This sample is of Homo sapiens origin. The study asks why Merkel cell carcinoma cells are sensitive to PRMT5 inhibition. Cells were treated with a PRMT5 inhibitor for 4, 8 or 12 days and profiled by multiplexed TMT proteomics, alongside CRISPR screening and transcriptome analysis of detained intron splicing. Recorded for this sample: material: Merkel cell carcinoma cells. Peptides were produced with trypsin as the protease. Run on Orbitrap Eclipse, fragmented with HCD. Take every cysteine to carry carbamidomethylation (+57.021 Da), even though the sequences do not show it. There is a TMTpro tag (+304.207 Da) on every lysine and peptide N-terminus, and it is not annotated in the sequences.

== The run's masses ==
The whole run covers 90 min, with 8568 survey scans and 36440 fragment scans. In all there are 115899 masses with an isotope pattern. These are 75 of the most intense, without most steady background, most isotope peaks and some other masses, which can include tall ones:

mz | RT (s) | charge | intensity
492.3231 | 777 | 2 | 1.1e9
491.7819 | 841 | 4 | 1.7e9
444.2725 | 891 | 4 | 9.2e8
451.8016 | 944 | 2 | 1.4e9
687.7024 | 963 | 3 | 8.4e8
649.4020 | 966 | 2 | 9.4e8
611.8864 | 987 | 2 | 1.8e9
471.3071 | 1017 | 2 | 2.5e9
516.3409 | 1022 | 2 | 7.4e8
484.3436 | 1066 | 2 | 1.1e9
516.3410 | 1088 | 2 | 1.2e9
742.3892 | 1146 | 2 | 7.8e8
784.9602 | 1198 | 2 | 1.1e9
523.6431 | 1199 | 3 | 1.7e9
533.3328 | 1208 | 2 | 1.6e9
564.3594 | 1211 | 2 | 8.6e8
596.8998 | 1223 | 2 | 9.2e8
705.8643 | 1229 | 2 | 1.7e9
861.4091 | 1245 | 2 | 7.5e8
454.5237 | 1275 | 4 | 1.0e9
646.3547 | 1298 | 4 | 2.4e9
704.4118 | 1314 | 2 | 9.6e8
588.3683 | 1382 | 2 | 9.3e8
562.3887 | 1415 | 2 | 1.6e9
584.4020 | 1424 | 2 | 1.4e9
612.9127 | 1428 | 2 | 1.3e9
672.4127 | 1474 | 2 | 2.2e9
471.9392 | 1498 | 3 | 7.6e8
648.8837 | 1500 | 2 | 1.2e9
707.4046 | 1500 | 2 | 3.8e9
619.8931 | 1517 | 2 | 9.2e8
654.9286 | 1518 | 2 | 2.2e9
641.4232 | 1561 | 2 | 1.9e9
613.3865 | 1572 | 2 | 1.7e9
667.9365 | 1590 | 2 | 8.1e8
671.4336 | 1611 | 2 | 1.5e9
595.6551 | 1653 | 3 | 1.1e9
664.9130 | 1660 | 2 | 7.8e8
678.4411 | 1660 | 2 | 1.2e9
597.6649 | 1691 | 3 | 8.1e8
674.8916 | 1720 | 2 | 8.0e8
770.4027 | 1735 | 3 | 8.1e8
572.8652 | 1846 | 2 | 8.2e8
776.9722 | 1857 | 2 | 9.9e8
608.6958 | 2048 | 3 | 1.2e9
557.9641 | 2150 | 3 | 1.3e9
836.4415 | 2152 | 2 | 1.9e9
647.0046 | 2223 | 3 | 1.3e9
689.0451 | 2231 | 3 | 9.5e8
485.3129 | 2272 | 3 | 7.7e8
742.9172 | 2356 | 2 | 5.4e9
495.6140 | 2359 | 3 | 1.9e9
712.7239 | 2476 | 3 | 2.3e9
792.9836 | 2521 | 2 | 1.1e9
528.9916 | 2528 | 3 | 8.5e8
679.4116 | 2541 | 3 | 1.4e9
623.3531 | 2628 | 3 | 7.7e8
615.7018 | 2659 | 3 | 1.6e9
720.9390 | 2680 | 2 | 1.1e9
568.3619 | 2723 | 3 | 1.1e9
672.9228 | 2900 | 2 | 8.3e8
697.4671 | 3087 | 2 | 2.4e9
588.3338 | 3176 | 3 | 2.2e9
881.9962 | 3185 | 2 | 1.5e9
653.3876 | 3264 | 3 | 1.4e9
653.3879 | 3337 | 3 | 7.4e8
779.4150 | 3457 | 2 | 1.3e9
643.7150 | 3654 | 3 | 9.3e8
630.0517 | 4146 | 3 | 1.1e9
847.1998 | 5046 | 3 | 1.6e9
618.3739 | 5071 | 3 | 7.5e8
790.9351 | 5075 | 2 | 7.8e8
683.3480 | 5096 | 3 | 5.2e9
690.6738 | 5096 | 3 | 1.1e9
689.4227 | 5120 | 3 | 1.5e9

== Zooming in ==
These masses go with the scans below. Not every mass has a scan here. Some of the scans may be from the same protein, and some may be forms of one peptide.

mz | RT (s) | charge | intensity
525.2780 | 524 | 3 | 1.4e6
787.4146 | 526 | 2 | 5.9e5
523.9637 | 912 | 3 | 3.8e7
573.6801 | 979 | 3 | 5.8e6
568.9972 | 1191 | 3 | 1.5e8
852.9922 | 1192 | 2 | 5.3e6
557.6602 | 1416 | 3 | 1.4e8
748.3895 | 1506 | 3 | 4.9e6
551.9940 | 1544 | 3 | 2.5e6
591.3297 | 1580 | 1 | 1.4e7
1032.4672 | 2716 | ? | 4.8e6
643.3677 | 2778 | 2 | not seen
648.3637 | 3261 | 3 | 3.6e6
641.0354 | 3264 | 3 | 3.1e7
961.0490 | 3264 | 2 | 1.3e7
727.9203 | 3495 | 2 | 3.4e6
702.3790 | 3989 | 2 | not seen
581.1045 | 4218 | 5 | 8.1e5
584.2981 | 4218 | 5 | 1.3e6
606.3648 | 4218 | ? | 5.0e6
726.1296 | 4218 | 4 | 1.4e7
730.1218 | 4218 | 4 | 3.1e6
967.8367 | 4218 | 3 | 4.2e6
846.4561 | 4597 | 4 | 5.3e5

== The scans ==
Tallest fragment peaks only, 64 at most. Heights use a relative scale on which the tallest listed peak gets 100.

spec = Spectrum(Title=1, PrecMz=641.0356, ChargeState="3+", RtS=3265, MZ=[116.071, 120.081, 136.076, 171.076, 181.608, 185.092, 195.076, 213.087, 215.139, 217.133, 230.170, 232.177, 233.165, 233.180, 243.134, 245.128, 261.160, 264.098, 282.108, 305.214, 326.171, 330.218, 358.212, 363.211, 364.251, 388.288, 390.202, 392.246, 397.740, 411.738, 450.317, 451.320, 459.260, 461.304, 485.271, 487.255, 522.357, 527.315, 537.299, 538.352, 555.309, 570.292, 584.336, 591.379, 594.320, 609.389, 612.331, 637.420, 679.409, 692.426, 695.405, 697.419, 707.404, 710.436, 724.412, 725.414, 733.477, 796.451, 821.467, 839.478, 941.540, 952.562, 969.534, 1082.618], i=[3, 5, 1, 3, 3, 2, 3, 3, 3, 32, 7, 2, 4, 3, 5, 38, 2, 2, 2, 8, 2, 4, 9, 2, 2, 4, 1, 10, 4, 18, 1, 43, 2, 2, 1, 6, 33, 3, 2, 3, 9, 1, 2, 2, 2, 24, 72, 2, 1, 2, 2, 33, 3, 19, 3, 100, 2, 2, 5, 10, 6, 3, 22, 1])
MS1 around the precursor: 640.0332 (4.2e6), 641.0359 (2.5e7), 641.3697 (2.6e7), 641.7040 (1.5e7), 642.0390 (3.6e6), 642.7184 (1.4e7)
Suggested sequence: SYGIPFIETSAK
Confidence in the match: 99%
Assigned peaks: 451.32: y1 | 522.36: y2 | 609.39: y3 | 710.44: y4 | 839.48: y5 | 952.56: y6 | 392.25: b1 | 555.31: b2 | 612.33: b3 | 725.41: b4 | 969.53: b6 | 1082.62: b7 | 591.38: y3-H2O | 692.43: y4-H2O | 821.47: y5-H2O | 537.30: b2-H2O | 594.32: b3-H2O | 707.40: b4-H2O | 364.25: a1 | 527.32: a2 | 584.34: a3 | 697.42: a4 | 941.54: a6 | 215.14: int. IE-CO | 217.13: int. PF-CO | 233.17: int. FI-CO | 243.13: int. IE | 245.13: int. PF | 261.16: int. FI | 358.21: int. IPF | 390.20: int. FIE | 487.26: int. PFIE | 120.08: imm F | 136.08: imm Y | 305.21: intact tag

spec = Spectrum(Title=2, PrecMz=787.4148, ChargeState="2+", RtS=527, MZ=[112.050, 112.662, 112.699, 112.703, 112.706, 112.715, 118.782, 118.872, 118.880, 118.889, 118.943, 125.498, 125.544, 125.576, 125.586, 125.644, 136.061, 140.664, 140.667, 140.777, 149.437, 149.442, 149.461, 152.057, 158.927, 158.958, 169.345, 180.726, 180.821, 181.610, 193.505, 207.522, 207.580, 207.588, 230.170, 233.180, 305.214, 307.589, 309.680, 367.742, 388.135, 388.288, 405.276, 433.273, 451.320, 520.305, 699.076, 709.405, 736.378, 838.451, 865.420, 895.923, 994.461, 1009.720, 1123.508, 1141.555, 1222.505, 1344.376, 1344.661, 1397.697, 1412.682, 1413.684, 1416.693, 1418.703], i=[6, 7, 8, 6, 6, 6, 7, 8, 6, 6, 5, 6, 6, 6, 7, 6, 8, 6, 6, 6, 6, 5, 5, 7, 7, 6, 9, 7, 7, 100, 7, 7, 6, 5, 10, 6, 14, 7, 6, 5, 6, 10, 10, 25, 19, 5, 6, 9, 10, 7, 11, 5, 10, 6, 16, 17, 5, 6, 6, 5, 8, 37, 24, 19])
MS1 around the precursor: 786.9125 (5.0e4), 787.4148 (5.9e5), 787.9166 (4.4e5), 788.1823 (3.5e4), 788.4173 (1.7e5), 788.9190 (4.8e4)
Suggested sequence: QSSEEEEK
Confidence in the match: 99%
Assigned peaks: 451.32: y1 | 709.41: y3 | 838.45: y4 | 1141.56: y7 | 433.27: b1 | 520.31: b2 | 736.38: b4 | 865.42: b5 | 994.46: b6 | 1123.51: b7 | 405.28: a1 | 388.14: int. EEE | 305.21: intact tag

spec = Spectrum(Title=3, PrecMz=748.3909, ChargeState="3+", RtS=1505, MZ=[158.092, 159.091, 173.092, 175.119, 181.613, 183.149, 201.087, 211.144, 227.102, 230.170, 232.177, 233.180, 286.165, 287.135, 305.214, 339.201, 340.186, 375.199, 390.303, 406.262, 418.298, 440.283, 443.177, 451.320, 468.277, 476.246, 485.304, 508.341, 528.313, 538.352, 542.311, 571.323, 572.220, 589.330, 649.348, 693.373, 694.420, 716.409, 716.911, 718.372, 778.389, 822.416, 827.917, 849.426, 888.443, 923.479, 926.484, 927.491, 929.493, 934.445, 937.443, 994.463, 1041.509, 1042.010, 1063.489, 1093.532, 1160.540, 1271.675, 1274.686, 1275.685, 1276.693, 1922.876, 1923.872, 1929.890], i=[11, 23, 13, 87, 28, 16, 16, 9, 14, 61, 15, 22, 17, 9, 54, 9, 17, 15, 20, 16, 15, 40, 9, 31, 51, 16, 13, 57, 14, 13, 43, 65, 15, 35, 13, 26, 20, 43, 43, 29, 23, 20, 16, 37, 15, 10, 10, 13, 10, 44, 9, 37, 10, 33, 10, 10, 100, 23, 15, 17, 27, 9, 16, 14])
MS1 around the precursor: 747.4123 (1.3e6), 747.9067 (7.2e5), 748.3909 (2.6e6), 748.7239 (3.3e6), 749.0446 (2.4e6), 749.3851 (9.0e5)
Suggested sequence: TENEAPIEISSDDSK
Confidence in the match: 90%
Assigned peaks: 451.32: y1 | 538.35: y2 | 406.26: b1 | 649.35: b3 | 778.39: b4 | 849.43: b5 | 305.21: intact tag

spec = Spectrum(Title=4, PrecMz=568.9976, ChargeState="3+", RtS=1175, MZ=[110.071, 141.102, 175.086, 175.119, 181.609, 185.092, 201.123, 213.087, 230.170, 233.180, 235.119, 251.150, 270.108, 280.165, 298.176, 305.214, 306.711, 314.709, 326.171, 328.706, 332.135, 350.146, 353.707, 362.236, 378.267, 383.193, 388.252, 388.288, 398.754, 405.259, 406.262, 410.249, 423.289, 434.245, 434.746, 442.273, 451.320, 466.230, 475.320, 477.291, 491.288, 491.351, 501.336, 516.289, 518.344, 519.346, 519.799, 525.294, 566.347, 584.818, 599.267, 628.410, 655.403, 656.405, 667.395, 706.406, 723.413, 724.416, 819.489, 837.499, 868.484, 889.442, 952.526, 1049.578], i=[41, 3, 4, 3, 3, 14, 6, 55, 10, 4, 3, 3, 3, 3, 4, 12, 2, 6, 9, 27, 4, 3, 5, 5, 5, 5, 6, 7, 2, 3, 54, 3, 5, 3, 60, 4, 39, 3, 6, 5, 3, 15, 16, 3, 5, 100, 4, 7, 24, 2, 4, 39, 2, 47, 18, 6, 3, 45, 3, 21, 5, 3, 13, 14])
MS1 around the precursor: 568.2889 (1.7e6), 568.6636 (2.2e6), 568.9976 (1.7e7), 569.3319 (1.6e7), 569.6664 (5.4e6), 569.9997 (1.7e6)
Suggested sequence: TLHPDLGTDK
Confidence in the match: 99%
Assigned peaks: 451.32: y1 | 566.35: y2 | 667.40: y3 | 724.42: y4 | 837.50: y5 | 952.53: y6 | 1049.58: y7 | 525.29: y7²⁺ | 406.26: b1 | 519.35: b2 | 656.41: b3 | 328.71: b3²⁺ | 868.48: b5 | 434.75: b5²⁺ | 491.29: b6²⁺ | 519.80: b7²⁺ | 706.41: y4-H2O | 353.71: y4-H2O²⁺ | 819.49: y5-H2O | 410.25: y5-H2O²⁺ | 516.29: y7-H2O²⁺ | 584.82: y8-H2O²⁺ | 501.34: b2-H2O | 378.27: a1 | 491.35: a2 | 628.41: a3 | 185.09: int. PD-CO | 213.09: int. PD | 235.12: int. HP | 251.15: int. LH | 326.17: int. PDL | 350.15: int. HPD | 383.19: int. PDLG | 599.27: int. PDLGTD | 110.07: imm H | 305.21: intact tag

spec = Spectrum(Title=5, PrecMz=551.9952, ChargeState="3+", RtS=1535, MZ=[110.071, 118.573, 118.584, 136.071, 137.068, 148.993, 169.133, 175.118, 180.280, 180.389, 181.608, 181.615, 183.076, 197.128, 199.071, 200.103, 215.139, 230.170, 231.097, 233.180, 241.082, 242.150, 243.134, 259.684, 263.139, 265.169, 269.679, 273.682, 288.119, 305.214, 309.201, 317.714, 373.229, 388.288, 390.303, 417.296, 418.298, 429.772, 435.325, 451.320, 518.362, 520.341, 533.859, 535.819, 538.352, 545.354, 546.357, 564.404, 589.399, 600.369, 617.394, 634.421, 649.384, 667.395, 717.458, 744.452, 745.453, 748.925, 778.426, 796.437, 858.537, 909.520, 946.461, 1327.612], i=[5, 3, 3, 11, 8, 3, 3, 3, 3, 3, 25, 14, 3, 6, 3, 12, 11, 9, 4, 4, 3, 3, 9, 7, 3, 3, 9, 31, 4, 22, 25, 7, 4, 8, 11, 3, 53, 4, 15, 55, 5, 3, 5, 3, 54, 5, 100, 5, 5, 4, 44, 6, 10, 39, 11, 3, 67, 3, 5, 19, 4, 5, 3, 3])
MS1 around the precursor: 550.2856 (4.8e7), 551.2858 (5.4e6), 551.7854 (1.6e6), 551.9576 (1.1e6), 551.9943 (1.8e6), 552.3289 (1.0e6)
Suggested sequence: LQAQLEESK
Confidence in the match: 99%
Assigned peaks: 451.32: y1 | 538.35: y2 | 269.68: y2²⁺ | 667.40: y3 | 796.44: y4 | 909.52: y5 | 418.30: b1 | 546.36: b2 | 617.39: b3 | 745.45: b4 | 858.54: b5 | 520.34: y2-H2O | 649.38: y3-H2O | 778.43: y4-H2O | 600.37: b3-NH3 | 390.30: a1 | 518.36: a2 | 589.40: a3 | 717.46: a4 | 200.10: int. QA | 215.14: int. LE-CO | 242.15: int. QL | 243.13: int. LE | 305.21: intact tag

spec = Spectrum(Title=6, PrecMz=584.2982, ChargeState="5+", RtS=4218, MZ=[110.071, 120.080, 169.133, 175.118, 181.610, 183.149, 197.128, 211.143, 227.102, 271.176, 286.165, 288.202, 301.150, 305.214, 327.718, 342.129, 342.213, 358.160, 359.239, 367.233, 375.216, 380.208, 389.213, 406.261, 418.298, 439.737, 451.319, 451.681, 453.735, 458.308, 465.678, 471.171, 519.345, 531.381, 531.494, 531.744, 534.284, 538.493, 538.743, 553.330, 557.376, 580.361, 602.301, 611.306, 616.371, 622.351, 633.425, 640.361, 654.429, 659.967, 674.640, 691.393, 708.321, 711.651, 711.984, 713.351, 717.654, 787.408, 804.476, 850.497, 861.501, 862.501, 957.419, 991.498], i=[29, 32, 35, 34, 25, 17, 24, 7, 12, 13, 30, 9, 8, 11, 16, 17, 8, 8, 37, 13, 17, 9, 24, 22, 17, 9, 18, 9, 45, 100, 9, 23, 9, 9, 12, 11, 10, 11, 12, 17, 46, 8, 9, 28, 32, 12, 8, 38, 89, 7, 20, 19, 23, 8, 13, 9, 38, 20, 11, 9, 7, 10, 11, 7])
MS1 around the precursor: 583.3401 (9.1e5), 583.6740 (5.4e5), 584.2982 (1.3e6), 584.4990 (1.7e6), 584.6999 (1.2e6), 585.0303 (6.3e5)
Suggested sequence: TFSHELSDFGLESTAGEIPVVAIR with a calcium ion in place of two protons (+37.947 Da); the site is not settled
Confidence in the match: 90%
Assigned peaks: 175.12: y1 | 288.20: y2 | 359.24: y3 | 458.31: y4 | 557.38: y5 | 654.43: y6 | 327.72: y6²⁺ | 406.26: b1 | 553.33: b2 | 640.36: b3 | 389.21: b4²⁺ | 453.74: b5²⁺ | 611.31: b8²⁺ | 713.35: b10²⁺ | 271.18: y2-NH3 | 342.21: y3-NH3 | 622.35: b3-H2O | 380.21: b4-H2O²⁺ | 602.30: b8-H2O²⁺ | 169.13: int. PV-CO | 183.15: int. IP-CO | 197.13: int. PV | 211.14: int. IP | 367.23: int. PVVA | 110.07: imm H | 120.08: imm F | 305.21: intact tag

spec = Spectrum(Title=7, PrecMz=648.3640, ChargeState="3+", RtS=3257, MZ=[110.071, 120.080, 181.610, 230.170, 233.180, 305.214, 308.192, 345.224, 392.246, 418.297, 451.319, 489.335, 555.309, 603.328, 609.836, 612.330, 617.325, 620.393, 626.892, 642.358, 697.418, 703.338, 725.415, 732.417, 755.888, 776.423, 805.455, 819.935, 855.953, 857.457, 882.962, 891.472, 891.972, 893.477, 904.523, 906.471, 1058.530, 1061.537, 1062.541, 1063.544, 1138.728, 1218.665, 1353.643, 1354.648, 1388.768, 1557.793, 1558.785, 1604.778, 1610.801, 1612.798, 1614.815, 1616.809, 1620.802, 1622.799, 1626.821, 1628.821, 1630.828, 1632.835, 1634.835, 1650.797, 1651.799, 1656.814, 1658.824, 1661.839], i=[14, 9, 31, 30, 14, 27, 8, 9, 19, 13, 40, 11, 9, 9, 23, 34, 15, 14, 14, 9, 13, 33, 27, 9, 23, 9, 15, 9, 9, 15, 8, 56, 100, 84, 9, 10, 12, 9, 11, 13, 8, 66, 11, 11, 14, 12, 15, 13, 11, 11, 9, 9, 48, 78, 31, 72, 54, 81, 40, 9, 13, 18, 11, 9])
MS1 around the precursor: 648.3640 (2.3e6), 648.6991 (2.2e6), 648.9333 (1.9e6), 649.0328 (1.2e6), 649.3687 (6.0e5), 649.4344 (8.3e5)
Suggested sequence: SYGIPFIETSAK with a sodium ion in place of a proton (+21.982 Da); the site is not settled
Confidence in the match: 30%
Assigned peaks: 451.32: y1 | 1218.67: y8 | 609.84: y8²⁺ | 1388.77: y10 | 776.42: y11²⁺ | 392.25: b1 | 555.31: b2 | 612.33: b3 | 725.42: b4 | 697.42: a4 | 642.36: precursor-H2O³⁺ | 120.08: imm F | 305.21: intact tag

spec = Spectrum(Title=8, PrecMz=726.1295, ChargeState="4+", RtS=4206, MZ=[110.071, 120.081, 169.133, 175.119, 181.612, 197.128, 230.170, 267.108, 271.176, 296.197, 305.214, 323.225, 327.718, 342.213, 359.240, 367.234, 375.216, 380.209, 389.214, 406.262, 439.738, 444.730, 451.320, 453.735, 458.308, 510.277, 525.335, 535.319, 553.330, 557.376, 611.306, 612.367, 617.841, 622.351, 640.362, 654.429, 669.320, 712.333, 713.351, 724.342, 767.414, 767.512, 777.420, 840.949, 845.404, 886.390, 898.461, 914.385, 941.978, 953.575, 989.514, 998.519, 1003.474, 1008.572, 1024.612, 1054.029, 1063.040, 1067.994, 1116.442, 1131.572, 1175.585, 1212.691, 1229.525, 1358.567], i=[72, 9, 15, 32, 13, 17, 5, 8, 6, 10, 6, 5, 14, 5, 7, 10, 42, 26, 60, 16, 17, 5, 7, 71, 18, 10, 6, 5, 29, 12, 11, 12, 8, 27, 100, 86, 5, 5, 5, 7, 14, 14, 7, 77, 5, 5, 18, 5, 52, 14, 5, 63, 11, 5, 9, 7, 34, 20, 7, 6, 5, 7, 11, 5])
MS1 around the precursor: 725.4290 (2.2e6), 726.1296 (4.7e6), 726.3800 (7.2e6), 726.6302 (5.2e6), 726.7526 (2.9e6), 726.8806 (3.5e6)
Against scan 6, this peptide measures about 15.97 Da lighter. Shared peaks include that scan's b8²⁺, b10²⁺, y1, y3, y4, y5, y6 and y6²⁺.
Suggested sequence: TFSHELSDFGLESTAGEIPVVAIR and a sodium ion in place of a proton (+21.982 Da), position not fixed by the fragments
Confidence in the match: 90%
Assigned peaks: 175.12: y1 | 359.24: y3 | 458.31: y4 | 557.38: y5 | 654.43: y6 | 327.72: y6²⁺ | 767.51: y7 | 953.58: y9 | 1024.61: y10 | 1212.69: y12 | 767.41: y15²⁺ | 840.95: y16²⁺ | 898.46: y17²⁺ | 941.98: y18²⁺ | 998.52: y19²⁺ | 1063.04: y20²⁺ | 1131.57: y21²⁺ | 406.26: b1 | 553.33: b2 | 640.36: b3 | 777.42: b4 | 389.21: b4²⁺ | 453.74: b5²⁺ | 510.28: b6²⁺ | 611.31: b8²⁺ | 713.35: b10²⁺ | 845.40: b12²⁺ | 1003.47: b16²⁺ | 1067.99: b17²⁺ | 271.18: y2-NH3 | 342.21: y3-NH3 | 989.51: y19-H2O²⁺ | 1054.03: y20-H2O²⁺ | 535.32: b2-H2O | 622.35: b3-H2O | 380.21: b4-H2O²⁺ | 444.73: b5-H2O²⁺ | 525.34: a2 | 612.37: a3 | 169.13: int. PV-CO | 197.13: int. PV | 267.11: int. HE | 296.20: int. PVV | 367.23: int. PVVA | 110.07: imm H | 120.08: imm F | 305.21: intact tag

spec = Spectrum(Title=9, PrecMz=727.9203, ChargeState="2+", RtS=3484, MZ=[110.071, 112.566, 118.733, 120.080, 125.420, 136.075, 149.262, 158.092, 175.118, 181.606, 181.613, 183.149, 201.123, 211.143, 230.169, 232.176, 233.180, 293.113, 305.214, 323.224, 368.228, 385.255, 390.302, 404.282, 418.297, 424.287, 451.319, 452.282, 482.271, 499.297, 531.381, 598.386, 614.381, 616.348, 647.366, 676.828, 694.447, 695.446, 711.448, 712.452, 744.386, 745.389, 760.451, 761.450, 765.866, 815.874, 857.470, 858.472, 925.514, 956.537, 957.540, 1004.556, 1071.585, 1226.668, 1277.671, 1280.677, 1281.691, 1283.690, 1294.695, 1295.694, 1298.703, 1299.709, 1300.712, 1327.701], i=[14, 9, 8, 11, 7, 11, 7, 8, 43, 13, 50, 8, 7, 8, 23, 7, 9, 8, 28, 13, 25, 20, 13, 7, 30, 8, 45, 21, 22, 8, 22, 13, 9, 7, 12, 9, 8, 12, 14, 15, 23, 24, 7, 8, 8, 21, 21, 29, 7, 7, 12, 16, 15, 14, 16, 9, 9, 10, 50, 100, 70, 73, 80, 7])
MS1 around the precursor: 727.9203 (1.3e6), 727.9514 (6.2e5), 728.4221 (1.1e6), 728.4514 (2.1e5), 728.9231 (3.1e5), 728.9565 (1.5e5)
Suggested sequence: FYELVNPLR
Confidence in the match: 99%
Assigned peaks: 175.12: y1 | 385.26: y3 | 499.30: y4 | 711.45: y6 | 452.28: b1 | 744.39: b3 | 857.47: b4 | 956.54: b5 | 158.09: y1-NH3 | 368.23: y3-NH3 | 482.27: y4-NH3 | 424.29: a1 | 120.08: imm F | 136.08: imm Y | 305.21: intact tag

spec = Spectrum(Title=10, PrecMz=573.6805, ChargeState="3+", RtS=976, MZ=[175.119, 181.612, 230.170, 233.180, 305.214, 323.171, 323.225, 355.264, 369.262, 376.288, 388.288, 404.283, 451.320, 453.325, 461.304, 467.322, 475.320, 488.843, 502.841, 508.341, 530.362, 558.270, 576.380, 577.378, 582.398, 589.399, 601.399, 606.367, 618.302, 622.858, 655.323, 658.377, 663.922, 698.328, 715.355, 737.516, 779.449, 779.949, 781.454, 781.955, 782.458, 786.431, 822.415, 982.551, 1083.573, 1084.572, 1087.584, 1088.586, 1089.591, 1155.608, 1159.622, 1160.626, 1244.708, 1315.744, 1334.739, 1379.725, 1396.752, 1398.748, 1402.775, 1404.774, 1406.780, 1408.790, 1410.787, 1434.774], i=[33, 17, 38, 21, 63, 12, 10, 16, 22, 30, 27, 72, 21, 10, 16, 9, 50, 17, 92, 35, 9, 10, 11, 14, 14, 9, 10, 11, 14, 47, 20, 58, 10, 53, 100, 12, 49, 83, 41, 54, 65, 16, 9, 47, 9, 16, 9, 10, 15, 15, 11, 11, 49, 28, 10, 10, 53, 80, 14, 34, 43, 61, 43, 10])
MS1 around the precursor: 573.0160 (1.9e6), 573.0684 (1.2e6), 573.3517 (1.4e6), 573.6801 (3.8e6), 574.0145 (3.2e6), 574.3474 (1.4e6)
Suggested sequence: VAPKPPQMSR
Confidence in the match: 99%
Assigned peaks: 175.12: y1 | 618.30: y5 | 715.36: y6 | 1244.71: y8 | 622.86: y8²⁺ | 1315.74: y9 | 658.38: y9²⁺ | 404.28: b1 | 475.32: b2 | 502.84: b4²⁺ | 663.92: b7²⁺ | 698.33: y6-NH3 | 376.29: a1 | 323.17: int. PPQ | 601.40: int. APK | 305.21: intact tag

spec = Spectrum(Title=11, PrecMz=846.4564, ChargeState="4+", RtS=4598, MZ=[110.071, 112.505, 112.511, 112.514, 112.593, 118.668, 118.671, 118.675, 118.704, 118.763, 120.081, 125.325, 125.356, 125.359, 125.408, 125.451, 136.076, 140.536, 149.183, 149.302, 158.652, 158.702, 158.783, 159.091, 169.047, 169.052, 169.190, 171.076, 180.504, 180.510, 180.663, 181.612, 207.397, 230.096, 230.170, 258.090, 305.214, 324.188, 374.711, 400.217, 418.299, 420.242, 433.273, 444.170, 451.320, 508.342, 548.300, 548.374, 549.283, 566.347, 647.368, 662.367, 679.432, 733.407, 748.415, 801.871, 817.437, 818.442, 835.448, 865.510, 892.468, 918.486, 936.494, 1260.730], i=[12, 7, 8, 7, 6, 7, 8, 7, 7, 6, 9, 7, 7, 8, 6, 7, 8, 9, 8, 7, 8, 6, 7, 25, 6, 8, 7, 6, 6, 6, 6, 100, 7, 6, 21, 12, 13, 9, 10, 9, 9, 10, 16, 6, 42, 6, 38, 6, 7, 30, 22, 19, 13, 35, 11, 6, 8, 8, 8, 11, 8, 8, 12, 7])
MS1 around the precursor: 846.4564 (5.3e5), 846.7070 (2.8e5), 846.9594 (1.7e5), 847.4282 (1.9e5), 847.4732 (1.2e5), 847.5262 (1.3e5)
Suggested sequence: QDVTSTPCWIEIHLHGPLQWLDK selected as M+1
Confidence in the match: 99%
Assigned peaks: 451.32: y1 | 566.35: y2 | 679.43: y3 | 865.51: y4 | 1260.73: y8 | 433.27: b1 | 548.30: b2 | 647.37: b3 | 748.42: b4 | 835.45: b5 | 936.49: b6 | 817.44: b5-H2O | 918.49: b6-H2O | 444.17: int. PCW | 110.07: imm H | 159.09: imm W | 305.21: intact tag | 818.44: b5-H2O iso1

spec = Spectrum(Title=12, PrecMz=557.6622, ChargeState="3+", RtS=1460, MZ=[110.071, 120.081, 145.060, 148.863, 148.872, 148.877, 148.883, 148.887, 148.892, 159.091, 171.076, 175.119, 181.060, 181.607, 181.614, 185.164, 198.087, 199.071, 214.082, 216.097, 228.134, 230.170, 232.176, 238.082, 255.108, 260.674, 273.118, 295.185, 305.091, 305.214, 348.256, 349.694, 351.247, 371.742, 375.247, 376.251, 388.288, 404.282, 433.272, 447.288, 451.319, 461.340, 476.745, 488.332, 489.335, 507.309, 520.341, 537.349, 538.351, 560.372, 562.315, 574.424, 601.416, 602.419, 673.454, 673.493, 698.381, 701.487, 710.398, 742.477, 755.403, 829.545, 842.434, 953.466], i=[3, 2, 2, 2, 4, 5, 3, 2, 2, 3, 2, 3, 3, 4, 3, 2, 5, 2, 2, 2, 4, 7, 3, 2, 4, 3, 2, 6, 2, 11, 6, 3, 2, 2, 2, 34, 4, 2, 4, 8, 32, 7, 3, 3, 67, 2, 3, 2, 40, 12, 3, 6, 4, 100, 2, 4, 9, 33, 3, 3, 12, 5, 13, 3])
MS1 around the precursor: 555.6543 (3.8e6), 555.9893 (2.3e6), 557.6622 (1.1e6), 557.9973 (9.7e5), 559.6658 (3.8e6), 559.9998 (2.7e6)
Suggested sequence: AILVQSGCSK
Confidence in the match: 99%
Assigned peaks: 451.32: y1 | 538.35: y2 | 698.38: y3 | 349.69: y3²⁺ | 755.40: y4 | 842.43: y5 | 376.25: b1 | 489.34: b2 | 602.42: b3 | 701.49: b4 | 829.55: b5 | 520.34: y2-H2O | 260.67: y2-H2O²⁺ | 953.47: y6-NH3 | 476.75: y6-H2O²⁺ | 348.26: a1 | 461.34: a2 | 574.42: a3 | 673.49: a4 | 145.06: int. SG | 198.09: int. QS-H2O | 216.10: int. QS | 228.13: int. VQ | 255.11: int. QSG-H2O | 273.12: int. QSG | 305.09: int. SGC | 305.21: intact tag

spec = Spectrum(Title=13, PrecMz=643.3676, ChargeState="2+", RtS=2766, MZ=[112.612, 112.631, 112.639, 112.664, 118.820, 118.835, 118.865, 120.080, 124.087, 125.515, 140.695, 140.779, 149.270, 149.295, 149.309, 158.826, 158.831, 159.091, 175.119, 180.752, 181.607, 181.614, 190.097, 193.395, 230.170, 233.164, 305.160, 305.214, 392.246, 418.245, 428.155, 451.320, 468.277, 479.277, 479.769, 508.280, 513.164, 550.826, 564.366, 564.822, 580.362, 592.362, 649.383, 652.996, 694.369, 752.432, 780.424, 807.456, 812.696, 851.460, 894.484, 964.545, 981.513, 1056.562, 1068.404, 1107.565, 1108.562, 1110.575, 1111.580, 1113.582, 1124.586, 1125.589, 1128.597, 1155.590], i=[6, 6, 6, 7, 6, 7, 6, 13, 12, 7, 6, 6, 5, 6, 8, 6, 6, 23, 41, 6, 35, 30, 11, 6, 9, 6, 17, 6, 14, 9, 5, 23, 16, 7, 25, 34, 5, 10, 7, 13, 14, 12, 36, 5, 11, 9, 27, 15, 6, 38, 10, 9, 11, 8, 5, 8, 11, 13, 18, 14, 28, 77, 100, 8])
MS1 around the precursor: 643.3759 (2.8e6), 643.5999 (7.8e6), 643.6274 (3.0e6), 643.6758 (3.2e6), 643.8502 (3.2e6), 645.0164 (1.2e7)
Suggested sequence: SSLGMALFR
Confidence in the match: 99%
Assigned peaks: 175.12: y1 | 694.37: y6 | 807.46: y7 | 894.48: y8 | 392.25: b1 | 479.28: b2 | 592.36: b3 | 649.38: b4 | 780.42: b5 | 851.46: b6 | 964.55: b7 | 305.16: y2-NH3 | 418.25: y3-NH3 | 564.37: a3 | 752.43: a5 | 120.08: imm F | 305.21: intact tag

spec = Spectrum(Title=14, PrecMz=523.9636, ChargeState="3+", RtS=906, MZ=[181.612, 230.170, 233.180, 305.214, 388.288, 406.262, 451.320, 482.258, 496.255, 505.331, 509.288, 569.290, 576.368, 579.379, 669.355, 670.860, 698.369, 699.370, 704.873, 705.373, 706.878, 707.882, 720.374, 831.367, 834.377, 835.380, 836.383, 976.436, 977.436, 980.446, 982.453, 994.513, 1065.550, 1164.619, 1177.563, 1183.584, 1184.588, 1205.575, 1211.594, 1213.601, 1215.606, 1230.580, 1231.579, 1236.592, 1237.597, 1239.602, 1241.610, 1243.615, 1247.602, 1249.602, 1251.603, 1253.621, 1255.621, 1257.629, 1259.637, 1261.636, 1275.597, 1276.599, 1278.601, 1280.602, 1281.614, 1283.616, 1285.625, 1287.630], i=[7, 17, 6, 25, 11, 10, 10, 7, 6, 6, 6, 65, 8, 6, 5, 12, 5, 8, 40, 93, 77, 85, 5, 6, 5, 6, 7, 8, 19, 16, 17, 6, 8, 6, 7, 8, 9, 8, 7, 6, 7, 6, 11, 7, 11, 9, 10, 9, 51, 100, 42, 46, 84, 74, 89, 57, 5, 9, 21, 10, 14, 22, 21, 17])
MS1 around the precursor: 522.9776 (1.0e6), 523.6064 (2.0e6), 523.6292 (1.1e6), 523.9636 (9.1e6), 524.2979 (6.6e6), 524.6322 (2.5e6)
Suggested sequence: TVAYTEQK and a sodium ion in place of a proton (+21.982 Da), position not fixed by the fragments
Confidence in the match: 40%
Assigned peaks: 451.32: y1 | 579.38: y2 | 994.51: y5 | 1065.55: y6 | 1164.62: y7 | 406.26: b1 | 505.33: b2 | 576.37: b3 | 305.21: intact tag

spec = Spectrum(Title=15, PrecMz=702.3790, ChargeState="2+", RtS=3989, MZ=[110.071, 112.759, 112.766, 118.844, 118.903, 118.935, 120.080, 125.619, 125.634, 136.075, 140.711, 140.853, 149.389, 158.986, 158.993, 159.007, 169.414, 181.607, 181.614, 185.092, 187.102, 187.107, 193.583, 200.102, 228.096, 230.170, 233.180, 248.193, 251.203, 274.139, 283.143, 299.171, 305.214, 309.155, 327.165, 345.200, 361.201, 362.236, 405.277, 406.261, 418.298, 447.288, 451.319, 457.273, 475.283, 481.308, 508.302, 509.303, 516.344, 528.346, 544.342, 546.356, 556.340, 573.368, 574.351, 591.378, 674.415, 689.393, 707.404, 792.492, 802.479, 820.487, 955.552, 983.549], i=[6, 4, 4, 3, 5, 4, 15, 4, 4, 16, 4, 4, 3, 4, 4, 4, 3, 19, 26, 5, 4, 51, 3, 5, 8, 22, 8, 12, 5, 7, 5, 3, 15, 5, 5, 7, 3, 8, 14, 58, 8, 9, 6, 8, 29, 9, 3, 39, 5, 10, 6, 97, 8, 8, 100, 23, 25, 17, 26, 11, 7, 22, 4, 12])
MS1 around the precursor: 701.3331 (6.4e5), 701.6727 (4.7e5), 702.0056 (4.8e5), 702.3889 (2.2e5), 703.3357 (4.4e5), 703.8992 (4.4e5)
Suggested sequence: GFPTIYFSPA
Confidence in the match: 99%
Assigned peaks: 187.11: y2 | 274.14: y3 | 362.24: b1 | 509.30: b2 | 707.40: b4 | 820.49: b5 | 983.55: b6 | 689.39: b4-H2O | 802.48: b5-H2O | 481.31: a2 | 792.49: a5 | 955.55: a6 | 120.08: imm F | 136.08: imm Y | 305.21: intact tag

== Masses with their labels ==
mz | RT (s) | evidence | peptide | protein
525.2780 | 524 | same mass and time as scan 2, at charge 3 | QSSEEEEK | SLC39A7
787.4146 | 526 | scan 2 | QSSEEEEK | SLC39A7
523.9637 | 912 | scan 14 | TVAYTEQK plus a sodium ion in place of a proton (+21.982 Da), site not determined (only a guess) | PDIA3, if the peptide is right
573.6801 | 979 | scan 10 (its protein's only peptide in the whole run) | VAPKPPQMSR | STIM1 (rests on one peptide)
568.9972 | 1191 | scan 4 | TLHPDLGTDK | LDHA
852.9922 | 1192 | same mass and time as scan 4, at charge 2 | TLHPDLGTDK | LDHA
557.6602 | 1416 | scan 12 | AILVQSGCSK | SLC39A7
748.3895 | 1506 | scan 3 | TENEAPIEISSDDSK | ATAD5
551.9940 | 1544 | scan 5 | LQAQLEESK | PIBF1
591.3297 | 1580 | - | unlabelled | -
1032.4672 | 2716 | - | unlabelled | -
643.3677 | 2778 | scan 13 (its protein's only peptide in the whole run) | SSLGMALFR | ABCC5 (or a close relative) (rests on one peptide)
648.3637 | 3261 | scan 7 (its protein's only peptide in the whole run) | SYGIPFIETSAK + a sodium ion in place of a proton (+21.982 Da) (site open) (only a guess) | KRAS (or a close relative), if the peptide is right (rests on one peptide)
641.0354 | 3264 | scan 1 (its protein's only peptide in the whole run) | SYGIPFIETSAK | KRAS (or a close relative) (rests on one peptide)
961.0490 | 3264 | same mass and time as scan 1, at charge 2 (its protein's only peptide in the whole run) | SYGIPFIETSAK | KRAS (or a close relative) (rests on one peptide)
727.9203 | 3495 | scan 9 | FYELVNPLR | PIBF1
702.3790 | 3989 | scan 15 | GFPTIYFSPA | PDIA3
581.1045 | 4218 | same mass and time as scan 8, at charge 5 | TFSHELSDFGLESTAGEIPVVAIR plus a sodium ion in place of a proton (+21.982 Da), site not determined | PDIA3
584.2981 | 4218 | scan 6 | TFSHELSDFGLESTAGEIPVVAIR, carrying a calcium ion in place of two protons (+37.947 Da) at an undetermined site | PDIA3
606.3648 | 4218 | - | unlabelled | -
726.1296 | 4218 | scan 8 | TFSHELSDFGLESTAGEIPVVAIR, carrying a sodium ion in place of a proton (+21.982 Da) at an undetermined site | PDIA3
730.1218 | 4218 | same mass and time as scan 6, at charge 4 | TFSHELSDFGLESTAGEIPVVAIR with a calcium ion in place of two protons (+37.947 Da) (unlocalised) | PDIA3
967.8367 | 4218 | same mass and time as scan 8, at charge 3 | TFSHELSDFGLESTAGEIPVVAIR with a sodium ion in place of a proton (+21.982 Da) (unlocalised) | PDIA3
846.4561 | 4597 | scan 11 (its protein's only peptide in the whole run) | QDVTSTPCWIEIHLHGPLQWLDK selected as M+1 | SMAD9 (or a close relative) (rests on one peptide)

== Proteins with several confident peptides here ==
- Scans 2 and 12: 2 peptides of Zinc transporter SLC39A7 (SLC39A7, Q92504). These scans cover residues 274-281 and 368-377 of its 469 residues.
- Scans 5 and 9: 2 peptides of Progesterone-induced-blocking factor 1 (PIBF1, Q8WXW3). These scans cover residues 187-195 and 344-352 of its 757 residues.
- Scans 6, 8 and 15: 2 peptides of Protein disulfide-isomerase A3 (PDIA3, P30101). These scans cover residues 306-329 and 449-458 of its 505 residues. Scan 14 may belong here too.